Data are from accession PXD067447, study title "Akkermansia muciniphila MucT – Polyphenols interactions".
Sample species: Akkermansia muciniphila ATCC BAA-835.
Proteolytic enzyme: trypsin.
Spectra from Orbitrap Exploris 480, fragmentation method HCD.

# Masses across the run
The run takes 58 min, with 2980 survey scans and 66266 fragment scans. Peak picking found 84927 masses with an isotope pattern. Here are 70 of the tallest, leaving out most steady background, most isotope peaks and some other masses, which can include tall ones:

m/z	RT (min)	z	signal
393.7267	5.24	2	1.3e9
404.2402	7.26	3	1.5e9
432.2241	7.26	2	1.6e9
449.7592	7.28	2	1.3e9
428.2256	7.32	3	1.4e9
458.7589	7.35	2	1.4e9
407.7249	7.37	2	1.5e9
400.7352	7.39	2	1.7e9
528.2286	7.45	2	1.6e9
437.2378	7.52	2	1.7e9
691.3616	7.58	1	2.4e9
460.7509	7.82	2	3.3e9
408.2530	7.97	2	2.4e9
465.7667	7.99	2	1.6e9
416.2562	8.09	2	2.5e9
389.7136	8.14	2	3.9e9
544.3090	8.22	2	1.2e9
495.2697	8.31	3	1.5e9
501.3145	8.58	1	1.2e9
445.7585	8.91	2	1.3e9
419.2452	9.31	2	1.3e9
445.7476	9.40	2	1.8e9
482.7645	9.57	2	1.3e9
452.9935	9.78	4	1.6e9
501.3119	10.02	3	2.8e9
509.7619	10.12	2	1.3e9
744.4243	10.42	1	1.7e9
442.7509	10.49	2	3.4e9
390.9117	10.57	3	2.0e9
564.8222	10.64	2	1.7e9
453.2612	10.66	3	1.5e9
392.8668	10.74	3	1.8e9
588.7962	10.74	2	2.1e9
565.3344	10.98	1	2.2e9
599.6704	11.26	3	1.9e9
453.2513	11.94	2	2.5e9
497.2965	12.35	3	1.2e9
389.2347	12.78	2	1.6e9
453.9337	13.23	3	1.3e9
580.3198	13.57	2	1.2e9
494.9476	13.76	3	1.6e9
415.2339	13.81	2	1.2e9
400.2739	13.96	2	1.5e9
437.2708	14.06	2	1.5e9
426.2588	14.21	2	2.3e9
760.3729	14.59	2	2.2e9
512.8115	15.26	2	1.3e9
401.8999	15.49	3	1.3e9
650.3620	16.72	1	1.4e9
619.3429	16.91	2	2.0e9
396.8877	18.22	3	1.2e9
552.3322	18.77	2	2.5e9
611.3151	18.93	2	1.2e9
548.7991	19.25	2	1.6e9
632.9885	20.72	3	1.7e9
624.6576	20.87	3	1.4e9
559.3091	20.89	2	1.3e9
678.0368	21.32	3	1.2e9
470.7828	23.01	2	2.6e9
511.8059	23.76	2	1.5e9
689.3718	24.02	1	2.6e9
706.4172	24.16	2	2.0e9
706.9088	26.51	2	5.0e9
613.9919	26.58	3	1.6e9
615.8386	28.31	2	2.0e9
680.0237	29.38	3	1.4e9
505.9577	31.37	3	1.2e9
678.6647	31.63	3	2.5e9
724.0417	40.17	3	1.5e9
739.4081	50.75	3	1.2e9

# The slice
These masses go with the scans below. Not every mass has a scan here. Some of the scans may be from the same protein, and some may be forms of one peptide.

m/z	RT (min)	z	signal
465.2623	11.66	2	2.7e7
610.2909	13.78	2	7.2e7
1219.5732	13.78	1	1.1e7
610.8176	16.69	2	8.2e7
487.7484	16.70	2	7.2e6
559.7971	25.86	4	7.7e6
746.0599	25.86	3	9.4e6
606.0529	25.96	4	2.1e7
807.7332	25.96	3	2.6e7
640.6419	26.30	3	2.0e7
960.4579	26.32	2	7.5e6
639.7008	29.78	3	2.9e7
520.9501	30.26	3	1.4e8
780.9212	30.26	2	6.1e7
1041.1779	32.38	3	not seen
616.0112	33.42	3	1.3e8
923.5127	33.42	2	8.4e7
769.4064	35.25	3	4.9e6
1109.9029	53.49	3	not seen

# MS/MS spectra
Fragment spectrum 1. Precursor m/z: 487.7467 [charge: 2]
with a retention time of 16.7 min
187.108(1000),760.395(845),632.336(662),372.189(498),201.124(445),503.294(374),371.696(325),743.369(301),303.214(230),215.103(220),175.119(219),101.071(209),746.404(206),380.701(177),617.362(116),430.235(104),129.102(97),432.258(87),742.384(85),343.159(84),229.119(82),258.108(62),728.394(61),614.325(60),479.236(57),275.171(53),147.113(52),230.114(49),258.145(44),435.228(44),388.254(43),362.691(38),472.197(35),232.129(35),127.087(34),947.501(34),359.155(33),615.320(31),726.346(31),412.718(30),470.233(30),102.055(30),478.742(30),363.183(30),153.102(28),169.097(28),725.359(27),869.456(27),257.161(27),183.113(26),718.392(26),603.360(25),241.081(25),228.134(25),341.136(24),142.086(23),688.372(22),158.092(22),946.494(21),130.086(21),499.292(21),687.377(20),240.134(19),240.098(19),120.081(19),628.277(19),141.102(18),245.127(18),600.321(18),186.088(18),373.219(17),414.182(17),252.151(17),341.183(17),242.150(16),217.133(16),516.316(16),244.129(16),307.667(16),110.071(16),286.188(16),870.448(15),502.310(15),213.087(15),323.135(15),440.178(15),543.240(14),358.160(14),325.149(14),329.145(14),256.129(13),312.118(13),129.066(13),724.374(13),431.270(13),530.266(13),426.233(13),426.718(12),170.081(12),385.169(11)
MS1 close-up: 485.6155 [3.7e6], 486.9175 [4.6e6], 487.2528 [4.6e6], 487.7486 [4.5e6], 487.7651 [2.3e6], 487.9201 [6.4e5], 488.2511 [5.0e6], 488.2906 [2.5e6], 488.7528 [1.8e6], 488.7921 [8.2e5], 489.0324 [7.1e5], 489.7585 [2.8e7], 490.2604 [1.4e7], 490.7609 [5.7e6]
Peak identities:
  101.071 Q immonium
  102.055 E immonium
  158.092 y1-NH3
  175.119 y1
  187.108 a2
  215.103 b2
  228.134 internal VQ
  230.114 internal QE-CO
  240.098 internal QE-H2O
  240.134 internal EK-H2O
  252.151 y4 2+
  258.108 internal QE
  258.145 internal EK
  286.188 y2-NH3
  303.214 y2
  307.667 y5-H2O 2+
  325.149 b3-H2O
  329.145 internal QEA
  343.159 b3
  371.696 y6-H2O 2+
  372.189 y6-NH3 2+
  380.701 y6 2+
  430.235 y7 2+
  432.258 y3
  478.742 precursor-H2O 2+
  479.236 precursor-NH3 2+
  503.294 y4
  543.240 b5
  614.325 y5-H2O
  632.336 y5
  742.384 y6-H2O
  743.369 y6-NH3
  760.395 y6
Putative peptide: DVQEAEKR 99%
Source protein: Transcription termination/antitermination protein NusA (nusA, B2UQQ4)

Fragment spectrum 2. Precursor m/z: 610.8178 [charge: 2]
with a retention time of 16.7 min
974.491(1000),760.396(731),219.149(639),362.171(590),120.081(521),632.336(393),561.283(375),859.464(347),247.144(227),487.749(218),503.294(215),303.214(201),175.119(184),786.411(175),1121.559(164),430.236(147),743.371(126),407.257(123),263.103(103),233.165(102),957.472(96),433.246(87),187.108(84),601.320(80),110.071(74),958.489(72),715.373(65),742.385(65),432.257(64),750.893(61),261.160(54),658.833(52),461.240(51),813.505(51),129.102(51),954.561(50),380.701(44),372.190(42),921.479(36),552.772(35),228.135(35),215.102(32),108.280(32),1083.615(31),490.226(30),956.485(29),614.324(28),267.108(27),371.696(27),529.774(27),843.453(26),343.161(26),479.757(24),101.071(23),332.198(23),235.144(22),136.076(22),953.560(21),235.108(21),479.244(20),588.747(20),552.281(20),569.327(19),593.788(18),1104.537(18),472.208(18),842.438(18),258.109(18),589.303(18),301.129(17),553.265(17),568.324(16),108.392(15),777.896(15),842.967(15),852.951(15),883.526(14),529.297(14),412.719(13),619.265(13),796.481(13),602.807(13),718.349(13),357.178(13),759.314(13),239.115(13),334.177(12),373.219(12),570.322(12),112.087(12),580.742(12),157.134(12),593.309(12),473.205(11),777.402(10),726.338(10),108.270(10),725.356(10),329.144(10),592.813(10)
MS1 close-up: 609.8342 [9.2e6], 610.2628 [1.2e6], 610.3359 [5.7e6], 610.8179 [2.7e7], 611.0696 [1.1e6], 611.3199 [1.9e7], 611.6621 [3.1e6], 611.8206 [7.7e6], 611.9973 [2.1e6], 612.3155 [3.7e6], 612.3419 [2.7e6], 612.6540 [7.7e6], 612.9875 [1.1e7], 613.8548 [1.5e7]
Against scan 1, the neutral mass is about 246.14 Da heavier. The two peak together, so the shorter may have broken off the longer in the ion source. The peaks in common include scan 1's y1, y2, y3, y4, y5, y6, y6 2+ and y7 2+. Shifted by that mass: scan 1's b2 to 461.240 (b4 here), b3 to 589.303 (b5 here).
Peak identities:
  101.071 Q immonium
  112.087 R-NH3 immonium
  120.081 F immonium
  175.119 y1
  187.108 internal DV-CO
  215.102 internal DV
  219.149 a2
  228.135 internal VQ
  235.108 internal FD-CO
  247.144 b2
  258.109 internal QE
  263.103 internal FD
  303.214 y2
  329.144 internal QEA
  334.177 a3
  343.161 internal DVQ
  357.178 internal VQE
  362.171 b3
  371.696 y6-H2O 2+
  372.190 y6-NH3 2+
  380.701 y6 2+
  430.236 y7 2+
  432.257 y3
  433.246 a4
  461.240 b4
  487.749 y8 2+
  490.226 internal FDVQ
  503.294 y4
  552.281 y9-H2O 2+
  552.772 y9-NH3 2+
  561.283 y9 2+
  589.303 b5
  614.324 y5-H2O
  632.336 y5
  742.385 y6-H2O
  743.371 y6-NH3
  760.396 y6
  842.438 y7-NH3
  859.464 y7
  956.485 y8-H2O
  957.472 y8-NH3
  974.491 y8
  1104.537 y9-NH3
  1121.559 y9
Putative peptide: VFDVQEAEKR 99%
Source protein: Transcription termination/antitermination protein NusA (nusA, B2UQQ4)

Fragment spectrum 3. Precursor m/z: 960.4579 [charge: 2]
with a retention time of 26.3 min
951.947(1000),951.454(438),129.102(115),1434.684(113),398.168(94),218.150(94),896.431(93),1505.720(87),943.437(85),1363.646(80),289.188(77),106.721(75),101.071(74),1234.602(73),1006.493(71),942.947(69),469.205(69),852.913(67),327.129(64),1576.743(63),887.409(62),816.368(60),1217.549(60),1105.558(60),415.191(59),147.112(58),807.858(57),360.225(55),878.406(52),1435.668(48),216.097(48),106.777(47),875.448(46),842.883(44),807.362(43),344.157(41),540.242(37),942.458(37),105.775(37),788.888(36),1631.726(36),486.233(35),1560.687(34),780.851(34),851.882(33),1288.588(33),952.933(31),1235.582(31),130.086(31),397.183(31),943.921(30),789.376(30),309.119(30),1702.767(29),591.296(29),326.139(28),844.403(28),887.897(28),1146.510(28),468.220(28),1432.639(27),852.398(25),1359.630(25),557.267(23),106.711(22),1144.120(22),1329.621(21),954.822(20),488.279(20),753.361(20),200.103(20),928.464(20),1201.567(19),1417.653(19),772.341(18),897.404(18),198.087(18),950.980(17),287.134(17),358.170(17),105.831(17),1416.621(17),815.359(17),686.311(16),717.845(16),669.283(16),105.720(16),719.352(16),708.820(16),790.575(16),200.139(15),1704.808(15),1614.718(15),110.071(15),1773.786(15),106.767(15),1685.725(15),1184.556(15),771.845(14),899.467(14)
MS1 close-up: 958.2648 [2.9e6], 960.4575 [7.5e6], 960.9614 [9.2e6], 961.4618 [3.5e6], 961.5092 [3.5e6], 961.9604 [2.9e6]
Peak identities:
  101.071 a1
  129.102 y1-H2O
  130.086 y1-NH3
  147.112 y1
  198.087 b2-H2O
  200.103 internal QA
  200.139 y2-H2O
  216.097 b2
  218.150 y2
  287.134 internal SQA
  289.188 y3
  327.129 b3-NH3
  344.157 b3
  358.170 internal SQAA
  360.225 y4
  397.183 b4-H2O
  398.168 b4-NH3
  415.191 b4
  468.220 b5-H2O
  469.205 b5-NH3
  486.233 b5
  488.279 y5
  540.242 b6-NH3
  557.267 b6
  591.296 y6
  669.283 b7-NH3
  686.311 b7
  717.845 y13 2+
  719.352 y7
  753.361 y14 2+
  771.845 b14-H2O 2+
  772.341 b14-NH3 2+
  780.851 b14 2+
  788.888 y15 2+
  807.362 b15-H2O 2+
  807.858 b15-NH3 2+
  815.359 b8
  816.368 b15 2+
  842.883 b16-H2O 2+
  844.403 y16-NH3 2+
  851.882 b16 2+
  852.913 y16 2+
  875.448 y8
  878.406 b17-H2O 2+
  887.409 b17 2+
  896.431 y17 2+
  897.404 b9-NH3
  951.454 precursor-H2O 2+
  951.947 precursor-NH3 2+
  1006.493 y9
  1105.558 y10
  1201.567 b11
  1234.602 y11
  1329.621 b12
  1363.646 y12
  1417.653 y13-NH3
  1432.639 b13
  1434.684 y13
  1505.720 y14
  1560.687 b14
  1576.743 y15
  1614.718 b15-NH3
  1631.726 b15
  1685.725 b16-NH3
  1702.767 b16
  1704.808 y16
  1773.786 b17
Putative peptide: QSQAAAEEVMRQCQAAAK 99%
Source protein: Transcription termination/antitermination protein NusA (nusA, B2UQQ4)

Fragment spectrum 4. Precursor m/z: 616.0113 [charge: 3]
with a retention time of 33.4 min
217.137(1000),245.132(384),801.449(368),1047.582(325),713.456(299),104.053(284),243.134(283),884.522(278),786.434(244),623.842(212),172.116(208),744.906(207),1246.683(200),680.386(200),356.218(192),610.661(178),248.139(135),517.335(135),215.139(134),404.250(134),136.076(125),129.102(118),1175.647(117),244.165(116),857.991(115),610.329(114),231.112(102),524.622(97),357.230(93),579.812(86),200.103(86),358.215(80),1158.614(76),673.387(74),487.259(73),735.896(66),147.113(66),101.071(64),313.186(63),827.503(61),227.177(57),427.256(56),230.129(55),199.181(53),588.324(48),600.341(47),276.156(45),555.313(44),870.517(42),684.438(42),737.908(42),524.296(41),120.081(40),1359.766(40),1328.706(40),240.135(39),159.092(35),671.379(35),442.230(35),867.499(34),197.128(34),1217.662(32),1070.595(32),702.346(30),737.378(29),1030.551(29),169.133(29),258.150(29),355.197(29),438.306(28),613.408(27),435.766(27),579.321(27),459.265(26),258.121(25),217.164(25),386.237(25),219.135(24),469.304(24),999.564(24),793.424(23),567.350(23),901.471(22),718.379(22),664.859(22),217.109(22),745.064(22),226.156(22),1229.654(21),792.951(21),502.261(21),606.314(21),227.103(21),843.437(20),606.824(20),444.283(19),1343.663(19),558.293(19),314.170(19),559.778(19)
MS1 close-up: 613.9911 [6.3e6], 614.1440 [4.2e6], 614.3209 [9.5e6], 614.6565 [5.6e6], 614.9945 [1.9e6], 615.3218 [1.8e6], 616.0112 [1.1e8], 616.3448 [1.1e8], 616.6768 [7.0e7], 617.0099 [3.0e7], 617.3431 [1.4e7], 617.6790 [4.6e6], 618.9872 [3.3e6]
Peak identities:
  101.071 Q immonium
  104.053 M immonium
  129.102 y1-H2O
  136.076 Y immonium
  147.113 y1
  169.133 internal PV-CO
  197.128 internal PV
  199.181 internal LL-CO
  200.103 internal AQ
  215.139 internal LE-CO
  217.137 a2
  227.177 internal LL
  243.134 internal LE
  245.132 b2
  276.156 y2
  313.186 internal IAQ
  314.170 internal EIA
  356.218 internal LLE
  357.230 y6 2+
  358.215 b3
  386.237 y3-H2O
  404.250 y3
  427.256 internal LEIA
  438.306 internal PVLK
  442.230 internal EIAQ
  459.265 a4
  469.304 internal LLEI
  487.259 b4
  517.335 y4
  524.296 y9 2+
  567.350 internal PVLKE
  579.321 y10-H2O 2+
  579.812 y10-NH3 2+
  588.324 y10 2+
  600.341 b5
  610.329 precursor-NH3 3+
  610.661 precursor-NH3 3+ 13C
  623.842 y11 2+
  671.379 b6
  680.386 y12 2+
  713.456 y6
  735.896 y13-H2O 2+
  744.906 y13 2+
  801.449 y14 2+
  827.503 y7
  857.991 y15 2+
  867.499 y8-NH3
  884.522 y8
  1030.551 y9-NH3
  1047.582 y9
  1158.614 y10-NH3
  1175.647 y10
  1229.654 y11-NH3
  1246.683 y11
  1359.766 y12
Putative peptide: MLLEIAQYGNPVLKEK 99%
Source protein: Peptide deformylase (def, B2UN70)
Further peaks fit a co-eluting peptide: QFPEKFAEWAKQLPK (3+, m/z 616.34): y2 244.165, y5 613.408, y6 684.438, y7 870.517, y8 999.564, y9 1070.595, y10 1217.662

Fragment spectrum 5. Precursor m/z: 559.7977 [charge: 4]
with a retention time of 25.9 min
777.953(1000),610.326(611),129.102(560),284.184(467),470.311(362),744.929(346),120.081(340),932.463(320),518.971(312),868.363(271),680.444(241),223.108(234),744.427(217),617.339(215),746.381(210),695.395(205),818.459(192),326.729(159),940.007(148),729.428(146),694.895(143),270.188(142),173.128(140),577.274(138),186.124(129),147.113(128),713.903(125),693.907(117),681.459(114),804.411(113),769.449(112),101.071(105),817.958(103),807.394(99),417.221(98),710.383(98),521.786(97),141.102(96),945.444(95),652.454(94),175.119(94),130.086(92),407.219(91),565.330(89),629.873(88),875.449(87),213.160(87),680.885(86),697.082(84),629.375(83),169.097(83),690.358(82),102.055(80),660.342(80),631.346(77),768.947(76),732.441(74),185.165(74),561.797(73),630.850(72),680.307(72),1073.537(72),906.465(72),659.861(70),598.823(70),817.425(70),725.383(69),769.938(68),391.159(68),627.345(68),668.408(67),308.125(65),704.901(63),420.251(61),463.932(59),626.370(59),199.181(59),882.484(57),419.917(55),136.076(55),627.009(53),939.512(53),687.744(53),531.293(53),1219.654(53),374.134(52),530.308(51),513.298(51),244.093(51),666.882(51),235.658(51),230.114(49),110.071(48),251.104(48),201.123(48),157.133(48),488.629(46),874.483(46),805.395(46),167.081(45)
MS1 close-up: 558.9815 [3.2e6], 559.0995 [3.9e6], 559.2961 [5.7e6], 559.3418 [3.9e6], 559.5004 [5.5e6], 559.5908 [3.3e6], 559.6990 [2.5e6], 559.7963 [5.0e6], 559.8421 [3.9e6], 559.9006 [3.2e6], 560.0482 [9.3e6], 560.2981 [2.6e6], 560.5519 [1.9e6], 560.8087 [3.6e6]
Peak identities:
  101.071 Q immonium
  102.055 a1
  129.102 y1-H2O
  130.086 y1-NH3
  136.076 Y immonium
  147.113 y1
  407.219 y10 3+
  561.797 y9 2+
  610.326 y10 2+
  659.861 y11 2+
  710.383 y12 2+
  1219.654 y10
Putative peptide: EMTQLTLTVPYNDREAVKK 45% or EMTQLTITVPYNDREAVKK 45%
Source protein: Glutamate-1-semialdehyde 2,1-aminomutase (hemL, B2UNE3)

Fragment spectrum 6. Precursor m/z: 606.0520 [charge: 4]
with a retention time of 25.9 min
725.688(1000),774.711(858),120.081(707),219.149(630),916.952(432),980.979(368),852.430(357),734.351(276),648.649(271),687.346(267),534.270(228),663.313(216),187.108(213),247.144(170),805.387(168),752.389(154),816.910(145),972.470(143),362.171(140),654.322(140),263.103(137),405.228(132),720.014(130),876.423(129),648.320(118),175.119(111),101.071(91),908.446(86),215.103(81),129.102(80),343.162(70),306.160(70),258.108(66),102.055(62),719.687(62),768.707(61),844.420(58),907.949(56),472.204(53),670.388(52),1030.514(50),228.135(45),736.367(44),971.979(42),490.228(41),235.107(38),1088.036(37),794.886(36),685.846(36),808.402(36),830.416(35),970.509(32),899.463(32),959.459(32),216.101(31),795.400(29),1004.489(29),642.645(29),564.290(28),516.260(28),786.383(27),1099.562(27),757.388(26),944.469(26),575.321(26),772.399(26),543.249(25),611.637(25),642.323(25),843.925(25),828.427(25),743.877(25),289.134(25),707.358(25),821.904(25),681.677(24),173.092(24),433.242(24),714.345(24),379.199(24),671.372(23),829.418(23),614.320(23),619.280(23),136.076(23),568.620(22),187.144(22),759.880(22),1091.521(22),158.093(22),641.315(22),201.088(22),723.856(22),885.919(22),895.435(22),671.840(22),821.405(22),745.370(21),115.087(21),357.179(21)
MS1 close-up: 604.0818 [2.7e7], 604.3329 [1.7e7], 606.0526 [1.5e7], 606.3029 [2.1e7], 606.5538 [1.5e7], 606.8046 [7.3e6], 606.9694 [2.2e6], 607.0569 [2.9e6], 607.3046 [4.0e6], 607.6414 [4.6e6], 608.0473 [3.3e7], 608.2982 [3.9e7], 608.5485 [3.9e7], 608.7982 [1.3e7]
Relative to scan 2, the neutral mass is about 1200.56 Da heavier. The peaks in common include scan 2's b2, b3 and y1. Moved by the same mass, divided by the ion's charge: scan 2's y6 2+ to 980.979 (y17 2+ here), y7 2+ to 1030.514 (y18 2+ here), y8 2+ to 1088.036 (y19 2+ here).
Peak identities:
  101.071 Q immonium
  102.055 E immonium
  120.081 F immonium
  158.093 y1-NH3
  173.092 internal EA-CO
  175.119 y1
  187.108 internal DV-CO
  201.088 internal EA
  215.103 internal DV
  219.149 a2
  228.135 internal VQ
  235.107 internal FD-CO
  247.144 b2
  258.108 internal QE
  263.103 internal FD
  289.134 y2-NH3
  306.160 y2
  343.162 internal DVQ
  357.179 internal VQE
  362.171 b3
  405.228 y3
  472.204 internal DVQE
  490.228 internal FDVQ
  516.260 y4-H2O
  534.270 y4
  568.620 y15 3+
  611.637 y16 3+
  654.322 y17 3+
  663.313 y5
  687.346 y18 3+
  725.688 y19 3+
  734.351 y6
  743.877 y13-NH3 2+
  752.389 y13 2+
  774.711 y20 3+
  805.387 y7
  808.402 y14-NH3 2+
  816.910 y14 2+
  844.420 b15 2+
  852.430 y15 2+
  876.423 y8
  907.949 y16-H2O 2+
  908.446 y16-NH3 2+
  916.952 y16 2+
  944.469 b17 2+
  971.979 y17-H2O 2+
  972.470 y17-NH3 2+
  980.979 y17 2+
  1004.489 y9
  1030.514 y18 2+
  1088.036 y19 2+
  1091.521 y10
Putative peptide: VFDVQEAEKRQSQAAAEEVMR 99%
Source protein: Transcription termination/antitermination protein NusA (nusA, B2UQQ4)

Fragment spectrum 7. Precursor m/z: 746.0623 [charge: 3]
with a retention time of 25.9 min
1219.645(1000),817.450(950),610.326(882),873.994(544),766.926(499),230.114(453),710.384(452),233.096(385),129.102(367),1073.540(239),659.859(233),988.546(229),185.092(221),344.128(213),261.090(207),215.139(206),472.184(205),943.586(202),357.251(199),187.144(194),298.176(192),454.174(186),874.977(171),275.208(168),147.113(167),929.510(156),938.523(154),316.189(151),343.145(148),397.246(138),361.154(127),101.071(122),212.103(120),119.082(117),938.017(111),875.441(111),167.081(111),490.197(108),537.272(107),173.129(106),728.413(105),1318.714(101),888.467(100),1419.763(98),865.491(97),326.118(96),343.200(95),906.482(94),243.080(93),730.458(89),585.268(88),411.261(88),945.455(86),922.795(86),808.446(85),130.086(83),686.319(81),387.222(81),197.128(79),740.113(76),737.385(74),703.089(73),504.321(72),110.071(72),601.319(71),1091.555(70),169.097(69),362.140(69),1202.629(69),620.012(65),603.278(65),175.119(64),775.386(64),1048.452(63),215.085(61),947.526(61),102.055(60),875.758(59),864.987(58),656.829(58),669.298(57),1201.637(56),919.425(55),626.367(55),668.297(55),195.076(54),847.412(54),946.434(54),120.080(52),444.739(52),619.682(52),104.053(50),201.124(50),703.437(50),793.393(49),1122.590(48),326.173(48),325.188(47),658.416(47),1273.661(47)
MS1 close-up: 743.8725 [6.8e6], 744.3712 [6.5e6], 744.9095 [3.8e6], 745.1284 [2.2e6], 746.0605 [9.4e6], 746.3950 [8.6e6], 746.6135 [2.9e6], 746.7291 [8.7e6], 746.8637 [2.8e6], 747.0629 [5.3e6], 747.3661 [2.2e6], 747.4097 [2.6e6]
Peak identities:
  101.071 Q immonium
  102.055 a1
  104.053 M immonium
  129.102 y1-H2O
  130.086 y1-NH3
  147.113 y1
  173.129 internal TV-CO
  187.144 internal LT-CO
  197.128 internal VP
  201.124 internal TV
  212.103 internal TQ-H2O
  215.139 internal LT
  230.114 internal TQ
  233.096 a2
  243.080 b2-H2O
  261.090 b2
  275.208 y2
  298.176 internal TVP
  316.189 internal TLT
  325.188 internal TQL-H2O
  343.145 internal MTQ-H2O
  343.200 internal TQL
  344.128 b3-H2O
  357.251 y3-NH3
  361.154 internal MTQ
  362.140 b3
  411.261 internal LTVP
  472.184 b4-H2O
  490.197 b4
  585.268 b5-H2O
  601.319 y10-H2O 2+
  603.278 b5
  610.326 y10 2+
  659.859 y11 2+
  686.319 b6-H2O
  710.384 y12 2+
  730.458 y6
  766.926 y13 2+
  808.446 y14-H2O 2+
  817.450 y14 2+
  864.987 y15-H2O 2+
  865.491 y15-H2O 2+ 13C
  873.994 y15 2+
  929.510 y16-NH3 2+
  938.017 y16 2+
  938.523 y16 2+ 13C
  988.546 y17 2+
  1122.590 y9
  1201.637 y10-H2O
  1219.645 y10
  1318.714 y11
  1419.763 y12
Putative peptide: EMTQLTLTVPYNDREAVKK 50% or EMTQLTITVPYNDREAVKK 50%
Source protein: Glutamate-1-semialdehyde 2,1-aminomutase (hemL, B2UNE3)

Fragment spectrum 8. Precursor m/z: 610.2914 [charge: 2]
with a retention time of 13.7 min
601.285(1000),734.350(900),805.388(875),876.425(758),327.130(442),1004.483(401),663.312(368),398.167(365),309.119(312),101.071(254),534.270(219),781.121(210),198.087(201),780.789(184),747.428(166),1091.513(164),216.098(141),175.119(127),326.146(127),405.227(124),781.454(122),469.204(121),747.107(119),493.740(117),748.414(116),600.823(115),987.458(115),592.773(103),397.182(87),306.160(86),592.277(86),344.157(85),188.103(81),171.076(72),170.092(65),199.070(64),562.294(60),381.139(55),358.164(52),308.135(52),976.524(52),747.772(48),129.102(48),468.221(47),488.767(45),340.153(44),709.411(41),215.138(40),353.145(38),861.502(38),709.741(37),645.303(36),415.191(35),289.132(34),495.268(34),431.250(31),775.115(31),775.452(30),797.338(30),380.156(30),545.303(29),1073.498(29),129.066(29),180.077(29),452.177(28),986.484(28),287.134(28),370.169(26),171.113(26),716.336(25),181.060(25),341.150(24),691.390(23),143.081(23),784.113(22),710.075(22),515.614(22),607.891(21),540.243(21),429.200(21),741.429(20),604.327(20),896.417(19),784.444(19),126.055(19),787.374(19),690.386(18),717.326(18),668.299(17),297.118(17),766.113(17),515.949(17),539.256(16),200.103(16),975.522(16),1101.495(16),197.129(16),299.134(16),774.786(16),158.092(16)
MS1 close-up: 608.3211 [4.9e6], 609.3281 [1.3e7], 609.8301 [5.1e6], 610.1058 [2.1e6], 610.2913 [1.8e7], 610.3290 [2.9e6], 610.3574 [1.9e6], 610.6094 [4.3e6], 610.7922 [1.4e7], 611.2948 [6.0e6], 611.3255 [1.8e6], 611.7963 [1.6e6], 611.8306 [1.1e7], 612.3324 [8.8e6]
Relative to scan 3, the neutral mass is about 700.33 Da lighter. Shared peaks include that scan's b2, b3 and b4. Shifted by that mass: that scan's y8 to 175.119 (y1 here), y9 to 306.160 (y2 here), y10 to 405.227 (y3 here), y11 to 534.270 (y4 here), y12 to 663.312 (y5 here).
Peak identities:
  101.071 a1
  143.081 internal AA
  158.092 y1-NH3
  175.119 y1
  188.103 a2
  198.087 b2-H2O
  199.070 b2-NH3
  200.103 internal QA
  216.098 b2
  287.134 internal SQA
  289.132 y2-NH3
  306.160 y2
  326.146 b3-H2O
  327.130 b3-NH3
  344.157 b3
  397.182 b4-H2O
  398.167 b4-NH3
  405.227 y3
  415.191 b4
  429.200 internal AEEV
  468.221 b5-H2O
  469.204 b5-NH3
  493.740 y9-H2O 2+
  534.270 y4
  539.256 b6-H2O
  540.243 b6-NH3
  601.285 precursor-H2O 2+
  645.303 y5-H2O
  663.312 y5
  668.299 b7-H2O
  716.336 y6-H2O
  717.326 y6-NH3
  734.350 y6
  787.374 y7-H2O
  797.338 b8-H2O
  805.388 y7
  876.425 y8
  896.417 b9-H2O
  987.458 y9-NH3
  1004.483 y9
  1073.498 y10-H2O
  1091.513 y10
Putative peptide: QSQAAAEEVMR 99%
Source protein: Transcription termination/antitermination protein NusA (nusA, B2UQQ4)
Further peaks fit a co-eluting peptide: ELDLGKTANTR (2+, m/z 609.33): b3 358.164, y5 562.294, y6 690.386, y9 975.522

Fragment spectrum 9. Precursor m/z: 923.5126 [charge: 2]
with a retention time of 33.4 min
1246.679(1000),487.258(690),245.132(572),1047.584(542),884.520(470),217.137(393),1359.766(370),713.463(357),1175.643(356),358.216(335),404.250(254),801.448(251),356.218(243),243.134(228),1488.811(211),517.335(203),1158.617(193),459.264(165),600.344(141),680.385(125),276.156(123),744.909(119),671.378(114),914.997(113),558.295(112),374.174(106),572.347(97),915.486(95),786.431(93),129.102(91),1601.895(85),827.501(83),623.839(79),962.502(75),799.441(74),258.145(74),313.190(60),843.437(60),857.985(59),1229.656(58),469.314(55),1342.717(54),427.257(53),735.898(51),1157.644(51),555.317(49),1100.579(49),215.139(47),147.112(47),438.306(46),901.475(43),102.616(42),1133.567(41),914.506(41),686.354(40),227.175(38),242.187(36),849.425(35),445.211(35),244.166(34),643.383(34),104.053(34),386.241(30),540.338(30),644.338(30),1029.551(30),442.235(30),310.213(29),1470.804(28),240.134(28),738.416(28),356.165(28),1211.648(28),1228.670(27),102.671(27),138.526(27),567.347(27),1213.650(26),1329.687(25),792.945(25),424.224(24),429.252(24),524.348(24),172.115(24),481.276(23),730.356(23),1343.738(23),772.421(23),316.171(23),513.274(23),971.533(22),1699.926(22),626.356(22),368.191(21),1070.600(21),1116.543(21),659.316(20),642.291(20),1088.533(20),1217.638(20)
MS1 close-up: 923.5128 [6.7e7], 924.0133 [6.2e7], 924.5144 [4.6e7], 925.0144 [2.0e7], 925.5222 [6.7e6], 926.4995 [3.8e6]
The same neutral mass as scan 4, at another charge and at about the same time. Shared peaks include scan 4's y10, y11, y11 2+, y12, y12 2+, y13 2+, y14 2+ and y15 2+.
Peak identities:
  104.053 M immonium
  129.102 y1-H2O
  147.112 y1
  215.139 internal LE-CO
  217.137 a2
  227.175 internal LL
  242.187 internal LK
  243.134 internal LE
  245.132 b2
  258.145 y2-H2O
  276.156 y2
  310.213 internal PVL
  313.190 internal IAQ
  356.218 internal LLE
  358.216 b3
  368.191 internal GNPV
  386.241 y3-H2O
  404.250 y3
  427.257 internal LEIA
  438.306 internal PVLK
  459.264 a4
  487.258 b4
  517.335 y4
  567.347 internal PVLKE
  572.347 a5
  600.344 b5
  623.839 y11 2+
  643.383 a6
  671.378 b6
  680.385 y12 2+
  735.898 y13-H2O 2+
  744.909 y13 2+
  799.441 b7
  801.448 y14 2+
  827.501 y7
  857.985 y15 2+
  884.520 y8
  914.506 precursor-H2O 2+
  914.997 precursor-NH3 2+
  962.502 b8
  1047.584 y9
  1116.543 b10-NH3
  1133.567 b10
  1158.617 y10-NH3
  1175.643 y10
  1228.670 y11-H2O
  1229.656 y11-NH3
  1246.679 y11
  1329.687 b12
  1359.766 y12
  1470.804 y13-H2O
  1488.811 y13
  1601.895 y14
Putative peptide: MLLEIAQYGNPVLKEK 99%
Source protein: Peptide deformylase (def, B2UN70)

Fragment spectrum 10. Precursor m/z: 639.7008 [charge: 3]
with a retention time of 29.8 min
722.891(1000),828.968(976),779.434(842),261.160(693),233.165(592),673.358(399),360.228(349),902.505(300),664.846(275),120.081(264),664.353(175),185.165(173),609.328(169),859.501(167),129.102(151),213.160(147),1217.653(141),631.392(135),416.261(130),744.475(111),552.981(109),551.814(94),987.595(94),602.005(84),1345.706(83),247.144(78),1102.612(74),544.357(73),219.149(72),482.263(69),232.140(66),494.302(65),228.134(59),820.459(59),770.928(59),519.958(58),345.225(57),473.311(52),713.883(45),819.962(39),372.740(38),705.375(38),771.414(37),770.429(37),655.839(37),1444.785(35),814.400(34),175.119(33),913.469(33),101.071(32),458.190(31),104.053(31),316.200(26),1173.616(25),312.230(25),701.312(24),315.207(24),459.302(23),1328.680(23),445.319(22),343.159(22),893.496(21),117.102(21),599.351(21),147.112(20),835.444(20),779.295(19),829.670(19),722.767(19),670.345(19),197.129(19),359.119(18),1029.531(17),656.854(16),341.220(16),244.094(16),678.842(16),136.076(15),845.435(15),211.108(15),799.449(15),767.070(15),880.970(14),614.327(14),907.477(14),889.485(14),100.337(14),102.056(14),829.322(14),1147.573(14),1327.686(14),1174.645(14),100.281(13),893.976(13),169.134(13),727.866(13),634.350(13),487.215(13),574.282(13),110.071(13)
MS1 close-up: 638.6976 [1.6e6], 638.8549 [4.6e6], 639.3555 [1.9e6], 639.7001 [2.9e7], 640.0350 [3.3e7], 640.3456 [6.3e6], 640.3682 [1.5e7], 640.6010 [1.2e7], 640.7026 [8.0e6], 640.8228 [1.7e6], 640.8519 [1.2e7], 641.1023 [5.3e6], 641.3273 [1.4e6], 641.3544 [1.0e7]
Peak identities:
  101.071 Q immonium
  120.081 F immonium
  175.119 y1
  185.165 internal VI-CO
  213.160 internal VI
  219.149 internal FV-CO
  228.134 internal VQ
  232.140 y2
  233.165 a2
  244.094 internal QD
  247.144 internal FV
  261.160 b2
  312.230 internal VIV
  316.200 y6 2+
  341.220 internal IVQ
  343.159 internal VQD
  345.225 y3
  359.119 internal QDD
  360.228 b3
  372.740 y7 2+
  416.261 y4
  445.319 a4
  458.190 internal VQDD
  473.311 b4
  487.215 internal QDDK
  494.302 y9 2+
  519.958 y14 3+
  544.357 y5
  551.814 y10 2+
  552.981 y15 3+
  602.005 y16 3+
  609.328 y11 2+
  631.392 y6
  664.353 y12-H2O 2+
  664.846 y12-NH3 2+
  673.358 y12 2+
  713.883 y13-H2O 2+
  722.891 y13 2+
  744.475 y7
  770.429 y14-H2O 2+
  770.928 y14-NH3 2+
  779.434 y14 2+
  819.962 y15-H2O 2+
  820.459 y15-NH3 2+
  828.968 y15 2+
  859.501 y8
  893.496 y16-H2O 2+
  902.505 y16 2+
  913.469 b8-NH3
  987.595 y9
  1102.612 y10
  1173.616 b10
  1217.653 y11
  1327.686 y12-H2O
  1328.680 y12-NH3
  1345.706 y12
  1444.785 y13
Putative peptide: IFVIVQDDKDLSKAIGR 99%
Source protein: Transcription termination/antitermination protein NusA (nusA, B2UQQ4)

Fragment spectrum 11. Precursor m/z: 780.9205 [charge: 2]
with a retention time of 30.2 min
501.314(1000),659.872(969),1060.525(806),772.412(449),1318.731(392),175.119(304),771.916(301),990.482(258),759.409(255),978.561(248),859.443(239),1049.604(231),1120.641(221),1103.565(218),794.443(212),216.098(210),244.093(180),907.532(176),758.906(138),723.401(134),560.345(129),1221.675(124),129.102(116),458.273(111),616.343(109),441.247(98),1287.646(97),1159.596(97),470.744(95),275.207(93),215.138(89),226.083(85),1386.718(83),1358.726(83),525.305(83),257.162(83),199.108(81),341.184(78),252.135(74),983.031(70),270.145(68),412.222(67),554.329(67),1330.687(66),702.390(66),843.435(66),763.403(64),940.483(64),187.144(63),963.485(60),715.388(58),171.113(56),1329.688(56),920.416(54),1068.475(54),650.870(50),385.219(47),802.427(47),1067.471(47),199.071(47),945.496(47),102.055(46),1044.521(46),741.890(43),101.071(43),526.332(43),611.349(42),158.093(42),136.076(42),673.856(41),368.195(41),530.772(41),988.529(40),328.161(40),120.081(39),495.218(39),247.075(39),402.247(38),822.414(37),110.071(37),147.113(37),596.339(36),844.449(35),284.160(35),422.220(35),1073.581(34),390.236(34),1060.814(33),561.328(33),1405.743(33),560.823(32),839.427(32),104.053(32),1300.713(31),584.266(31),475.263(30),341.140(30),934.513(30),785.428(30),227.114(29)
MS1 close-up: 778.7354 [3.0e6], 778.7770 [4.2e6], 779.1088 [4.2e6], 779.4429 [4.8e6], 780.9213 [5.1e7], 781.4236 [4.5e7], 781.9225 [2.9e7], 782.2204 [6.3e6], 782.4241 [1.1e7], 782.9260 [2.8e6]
Peak identities:
  101.071 Q immonium
  104.053 M immonium
  158.093 y1-NH3
  175.119 y1
  187.144 a2
  215.138 b2
  257.162 y2-NH3
  284.160 b3-H2O
  385.219 y3-NH3
  402.247 y3
  441.247 b4-NH3
  458.273 b4
  501.314 y4
  530.772 b9 2+
  554.329 b5-NH3
  616.343 y5
  673.856 y11 2+
  702.390 b6
  759.409 b7
  771.916 precursor-H2O 2+
  772.412 precursor-NH3 2+
  802.427 y6
  859.443 y7
  945.496 b8
  990.482 y8
  1060.525 b9
  1103.565 y9
  1159.596 b10
  1287.646 b11
  1329.688 y11-NH3
  1330.687 y11-NH3 13C
  1358.726 a12
  1386.718 b12
Putative peptide: LTSRLMGWDVQVR 99%
Source protein: Transcription termination/antitermination protein NusA (nusA, B2UQQ4)

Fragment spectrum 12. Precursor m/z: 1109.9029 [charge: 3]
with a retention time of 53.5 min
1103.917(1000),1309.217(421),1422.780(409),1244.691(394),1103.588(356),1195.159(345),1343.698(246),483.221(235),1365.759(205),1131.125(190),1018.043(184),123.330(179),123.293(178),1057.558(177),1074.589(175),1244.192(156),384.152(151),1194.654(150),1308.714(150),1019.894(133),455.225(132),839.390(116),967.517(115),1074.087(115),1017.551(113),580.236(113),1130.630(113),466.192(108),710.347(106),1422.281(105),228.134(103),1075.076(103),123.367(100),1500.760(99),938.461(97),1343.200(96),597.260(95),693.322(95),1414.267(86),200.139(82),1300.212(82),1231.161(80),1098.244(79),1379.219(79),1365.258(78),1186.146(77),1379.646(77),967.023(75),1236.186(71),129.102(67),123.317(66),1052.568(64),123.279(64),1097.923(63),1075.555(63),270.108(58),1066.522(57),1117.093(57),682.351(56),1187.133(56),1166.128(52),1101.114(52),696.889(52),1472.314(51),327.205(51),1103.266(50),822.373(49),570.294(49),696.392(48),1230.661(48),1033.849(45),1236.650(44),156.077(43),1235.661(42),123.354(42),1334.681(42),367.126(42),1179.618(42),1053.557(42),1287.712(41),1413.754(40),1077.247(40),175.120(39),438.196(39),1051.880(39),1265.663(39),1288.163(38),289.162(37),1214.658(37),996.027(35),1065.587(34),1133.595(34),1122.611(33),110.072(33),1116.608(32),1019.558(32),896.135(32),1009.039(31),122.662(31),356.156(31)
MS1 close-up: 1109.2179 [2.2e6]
Peak identities: none made
Putative peptide: unknown

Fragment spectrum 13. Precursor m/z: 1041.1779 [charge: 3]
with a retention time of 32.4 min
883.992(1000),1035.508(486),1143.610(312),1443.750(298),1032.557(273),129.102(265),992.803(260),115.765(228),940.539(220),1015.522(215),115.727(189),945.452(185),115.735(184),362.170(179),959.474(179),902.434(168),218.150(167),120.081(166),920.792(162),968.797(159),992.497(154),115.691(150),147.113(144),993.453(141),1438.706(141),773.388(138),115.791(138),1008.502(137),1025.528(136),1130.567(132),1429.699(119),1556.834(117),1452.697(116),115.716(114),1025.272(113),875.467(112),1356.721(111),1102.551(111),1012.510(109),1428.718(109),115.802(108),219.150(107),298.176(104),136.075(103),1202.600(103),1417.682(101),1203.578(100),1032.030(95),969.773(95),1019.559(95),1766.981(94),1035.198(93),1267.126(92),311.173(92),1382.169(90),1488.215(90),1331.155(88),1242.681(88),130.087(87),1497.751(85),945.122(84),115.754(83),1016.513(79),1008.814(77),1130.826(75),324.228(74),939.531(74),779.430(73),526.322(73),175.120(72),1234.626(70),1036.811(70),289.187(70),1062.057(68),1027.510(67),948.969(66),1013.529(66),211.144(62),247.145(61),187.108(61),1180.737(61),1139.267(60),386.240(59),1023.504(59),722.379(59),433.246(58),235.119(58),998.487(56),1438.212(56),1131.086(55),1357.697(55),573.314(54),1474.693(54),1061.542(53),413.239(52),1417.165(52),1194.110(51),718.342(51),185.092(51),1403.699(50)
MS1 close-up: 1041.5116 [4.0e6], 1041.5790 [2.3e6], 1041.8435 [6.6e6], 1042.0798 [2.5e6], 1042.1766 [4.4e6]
Compared with scan 6, this peptide measures about 700.33 Da heavier. The peaks in common include that scan's b2 and b3. Moved by the same mass, divided by the ion's charge: scan 6's y1 to 875.467 (y8 here), y4 to 1234.626 (y11 here), y13 2+ to 1102.551 (y20 2+ here), y16 2+ to 1267.126 (y23 2+ here), y17 2+ to 1331.155 (y24 2+ here).
Peak identities:
  120.081 F immonium
  129.102 y1-H2O
  130.087 y1-NH3
  147.113 y1
  218.150 y2
  219.150 a2
  247.145 b2
  289.187 y3
  362.170 b3
  718.342 b6
  773.388 b13 2+
  875.467 y8
  920.792 y25 3+
  1035.508 precursor-NH3 3+
  1102.551 y20 2+
  1202.600 b10
  1234.626 y11
  1267.126 y23 2+
  1331.155 y24 2+
  1417.165 b25 2+
  1417.682 b12
  1429.699 y26-NH3 2+
  1438.212 y26 2+
  1438.706 y26 2+ 13C
  1452.697 b26 2+
  1488.215 b27 2+
Putative peptide: VFDVQEAEKRQSQAAAEEVMRQCQAAAK 99%
Source protein: Transcription termination/antitermination protein NusA (nusA, B2UQQ4)

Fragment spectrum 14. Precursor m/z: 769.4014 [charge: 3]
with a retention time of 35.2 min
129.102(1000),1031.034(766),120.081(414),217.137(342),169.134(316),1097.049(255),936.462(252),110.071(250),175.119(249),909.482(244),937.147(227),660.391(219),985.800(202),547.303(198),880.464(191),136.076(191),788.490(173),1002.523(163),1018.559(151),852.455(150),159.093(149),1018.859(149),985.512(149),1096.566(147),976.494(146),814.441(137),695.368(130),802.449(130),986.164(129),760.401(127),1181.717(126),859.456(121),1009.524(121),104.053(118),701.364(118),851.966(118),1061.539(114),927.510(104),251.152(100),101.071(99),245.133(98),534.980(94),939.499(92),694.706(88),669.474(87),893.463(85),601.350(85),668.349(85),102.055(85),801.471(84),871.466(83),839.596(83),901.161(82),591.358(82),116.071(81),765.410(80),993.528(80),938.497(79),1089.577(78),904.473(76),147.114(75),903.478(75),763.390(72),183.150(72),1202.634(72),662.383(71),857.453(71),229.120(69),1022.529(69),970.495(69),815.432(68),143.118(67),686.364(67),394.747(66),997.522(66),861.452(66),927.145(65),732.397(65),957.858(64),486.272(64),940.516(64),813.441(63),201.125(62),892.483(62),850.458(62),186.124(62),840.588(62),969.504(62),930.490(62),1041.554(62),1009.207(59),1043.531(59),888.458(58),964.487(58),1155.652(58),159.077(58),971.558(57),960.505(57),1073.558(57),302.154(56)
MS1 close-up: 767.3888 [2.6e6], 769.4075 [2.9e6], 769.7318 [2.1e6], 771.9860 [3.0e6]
Peak identities:
  101.071 Q immonium
  102.055 E immonium
  104.053 M immonium
  120.081 F immonium
  159.093 W immonium
  175.119 y1
  217.137 a2
  245.133 b2
  302.154 b3
  486.272 y4-NH3
  760.401 y6
  763.390 precursor-NH3 3+
  851.966 y14 2+
  859.456 y7
  909.482 y15 2+
  993.528 y16-H2O 2+
  1002.523 y16 2+
  1022.529 y17-NH3 2+
  1031.034 y17 2+
  1096.566 y18 2+
  1202.634 y10-H2O
Putative peptide: LMGWDVQVRVFDVQEAEKR isolated at M+1 90%
Source protein: Transcription termination/antitermination protein NusA (nusA, B2UQQ4)

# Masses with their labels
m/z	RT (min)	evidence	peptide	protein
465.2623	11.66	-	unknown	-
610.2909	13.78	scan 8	QSQAAAEEVMR	nusA
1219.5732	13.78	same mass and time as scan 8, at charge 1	QSQAAAEEVMR	nusA
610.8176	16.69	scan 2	VFDVQEAEKR	nusA
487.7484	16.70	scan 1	DVQEAEKR	nusA
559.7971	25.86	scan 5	EMTQLTLTVPYNDREAVKK (I or L uncertain)	hemL
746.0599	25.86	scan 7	EMTQLTLTVPYNDREAVKK (I or L uncertain)	hemL
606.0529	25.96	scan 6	VFDVQEAEKRQSQAAAEEVMR	nusA
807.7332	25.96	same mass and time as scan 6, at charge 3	VFDVQEAEKRQSQAAAEEVMR	nusA
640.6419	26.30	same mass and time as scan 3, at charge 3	QSQAAAEEVMRQCQAAAK	nusA
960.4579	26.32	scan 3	QSQAAAEEVMRQCQAAAK	nusA
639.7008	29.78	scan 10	IFVIVQDDKDLSKAIGR	nusA
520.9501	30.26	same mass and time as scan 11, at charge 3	LTSRLMGWDVQVR	nusA
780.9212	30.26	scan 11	LTSRLMGWDVQVR	nusA
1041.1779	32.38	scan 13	VFDVQEAEKRQSQAAAEEVMRQCQAAAK	nusA
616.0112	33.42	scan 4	MLLEIAQYGNPVLKEK	def
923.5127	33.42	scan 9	MLLEIAQYGNPVLKEK	def
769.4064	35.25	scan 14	LMGWDVQVRVFDVQEAEKR isolated at M+1	nusA
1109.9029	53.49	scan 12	unknown	-

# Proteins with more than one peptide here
- Scans 1, 2, 3, 6, 8, 10, 11, 13 and 14: 9 peptides of Transcription termination/antitermination protein NusA (nusA, B2UQQ4). These scans cover residues 309-325 and 332-372 of its 431 residues.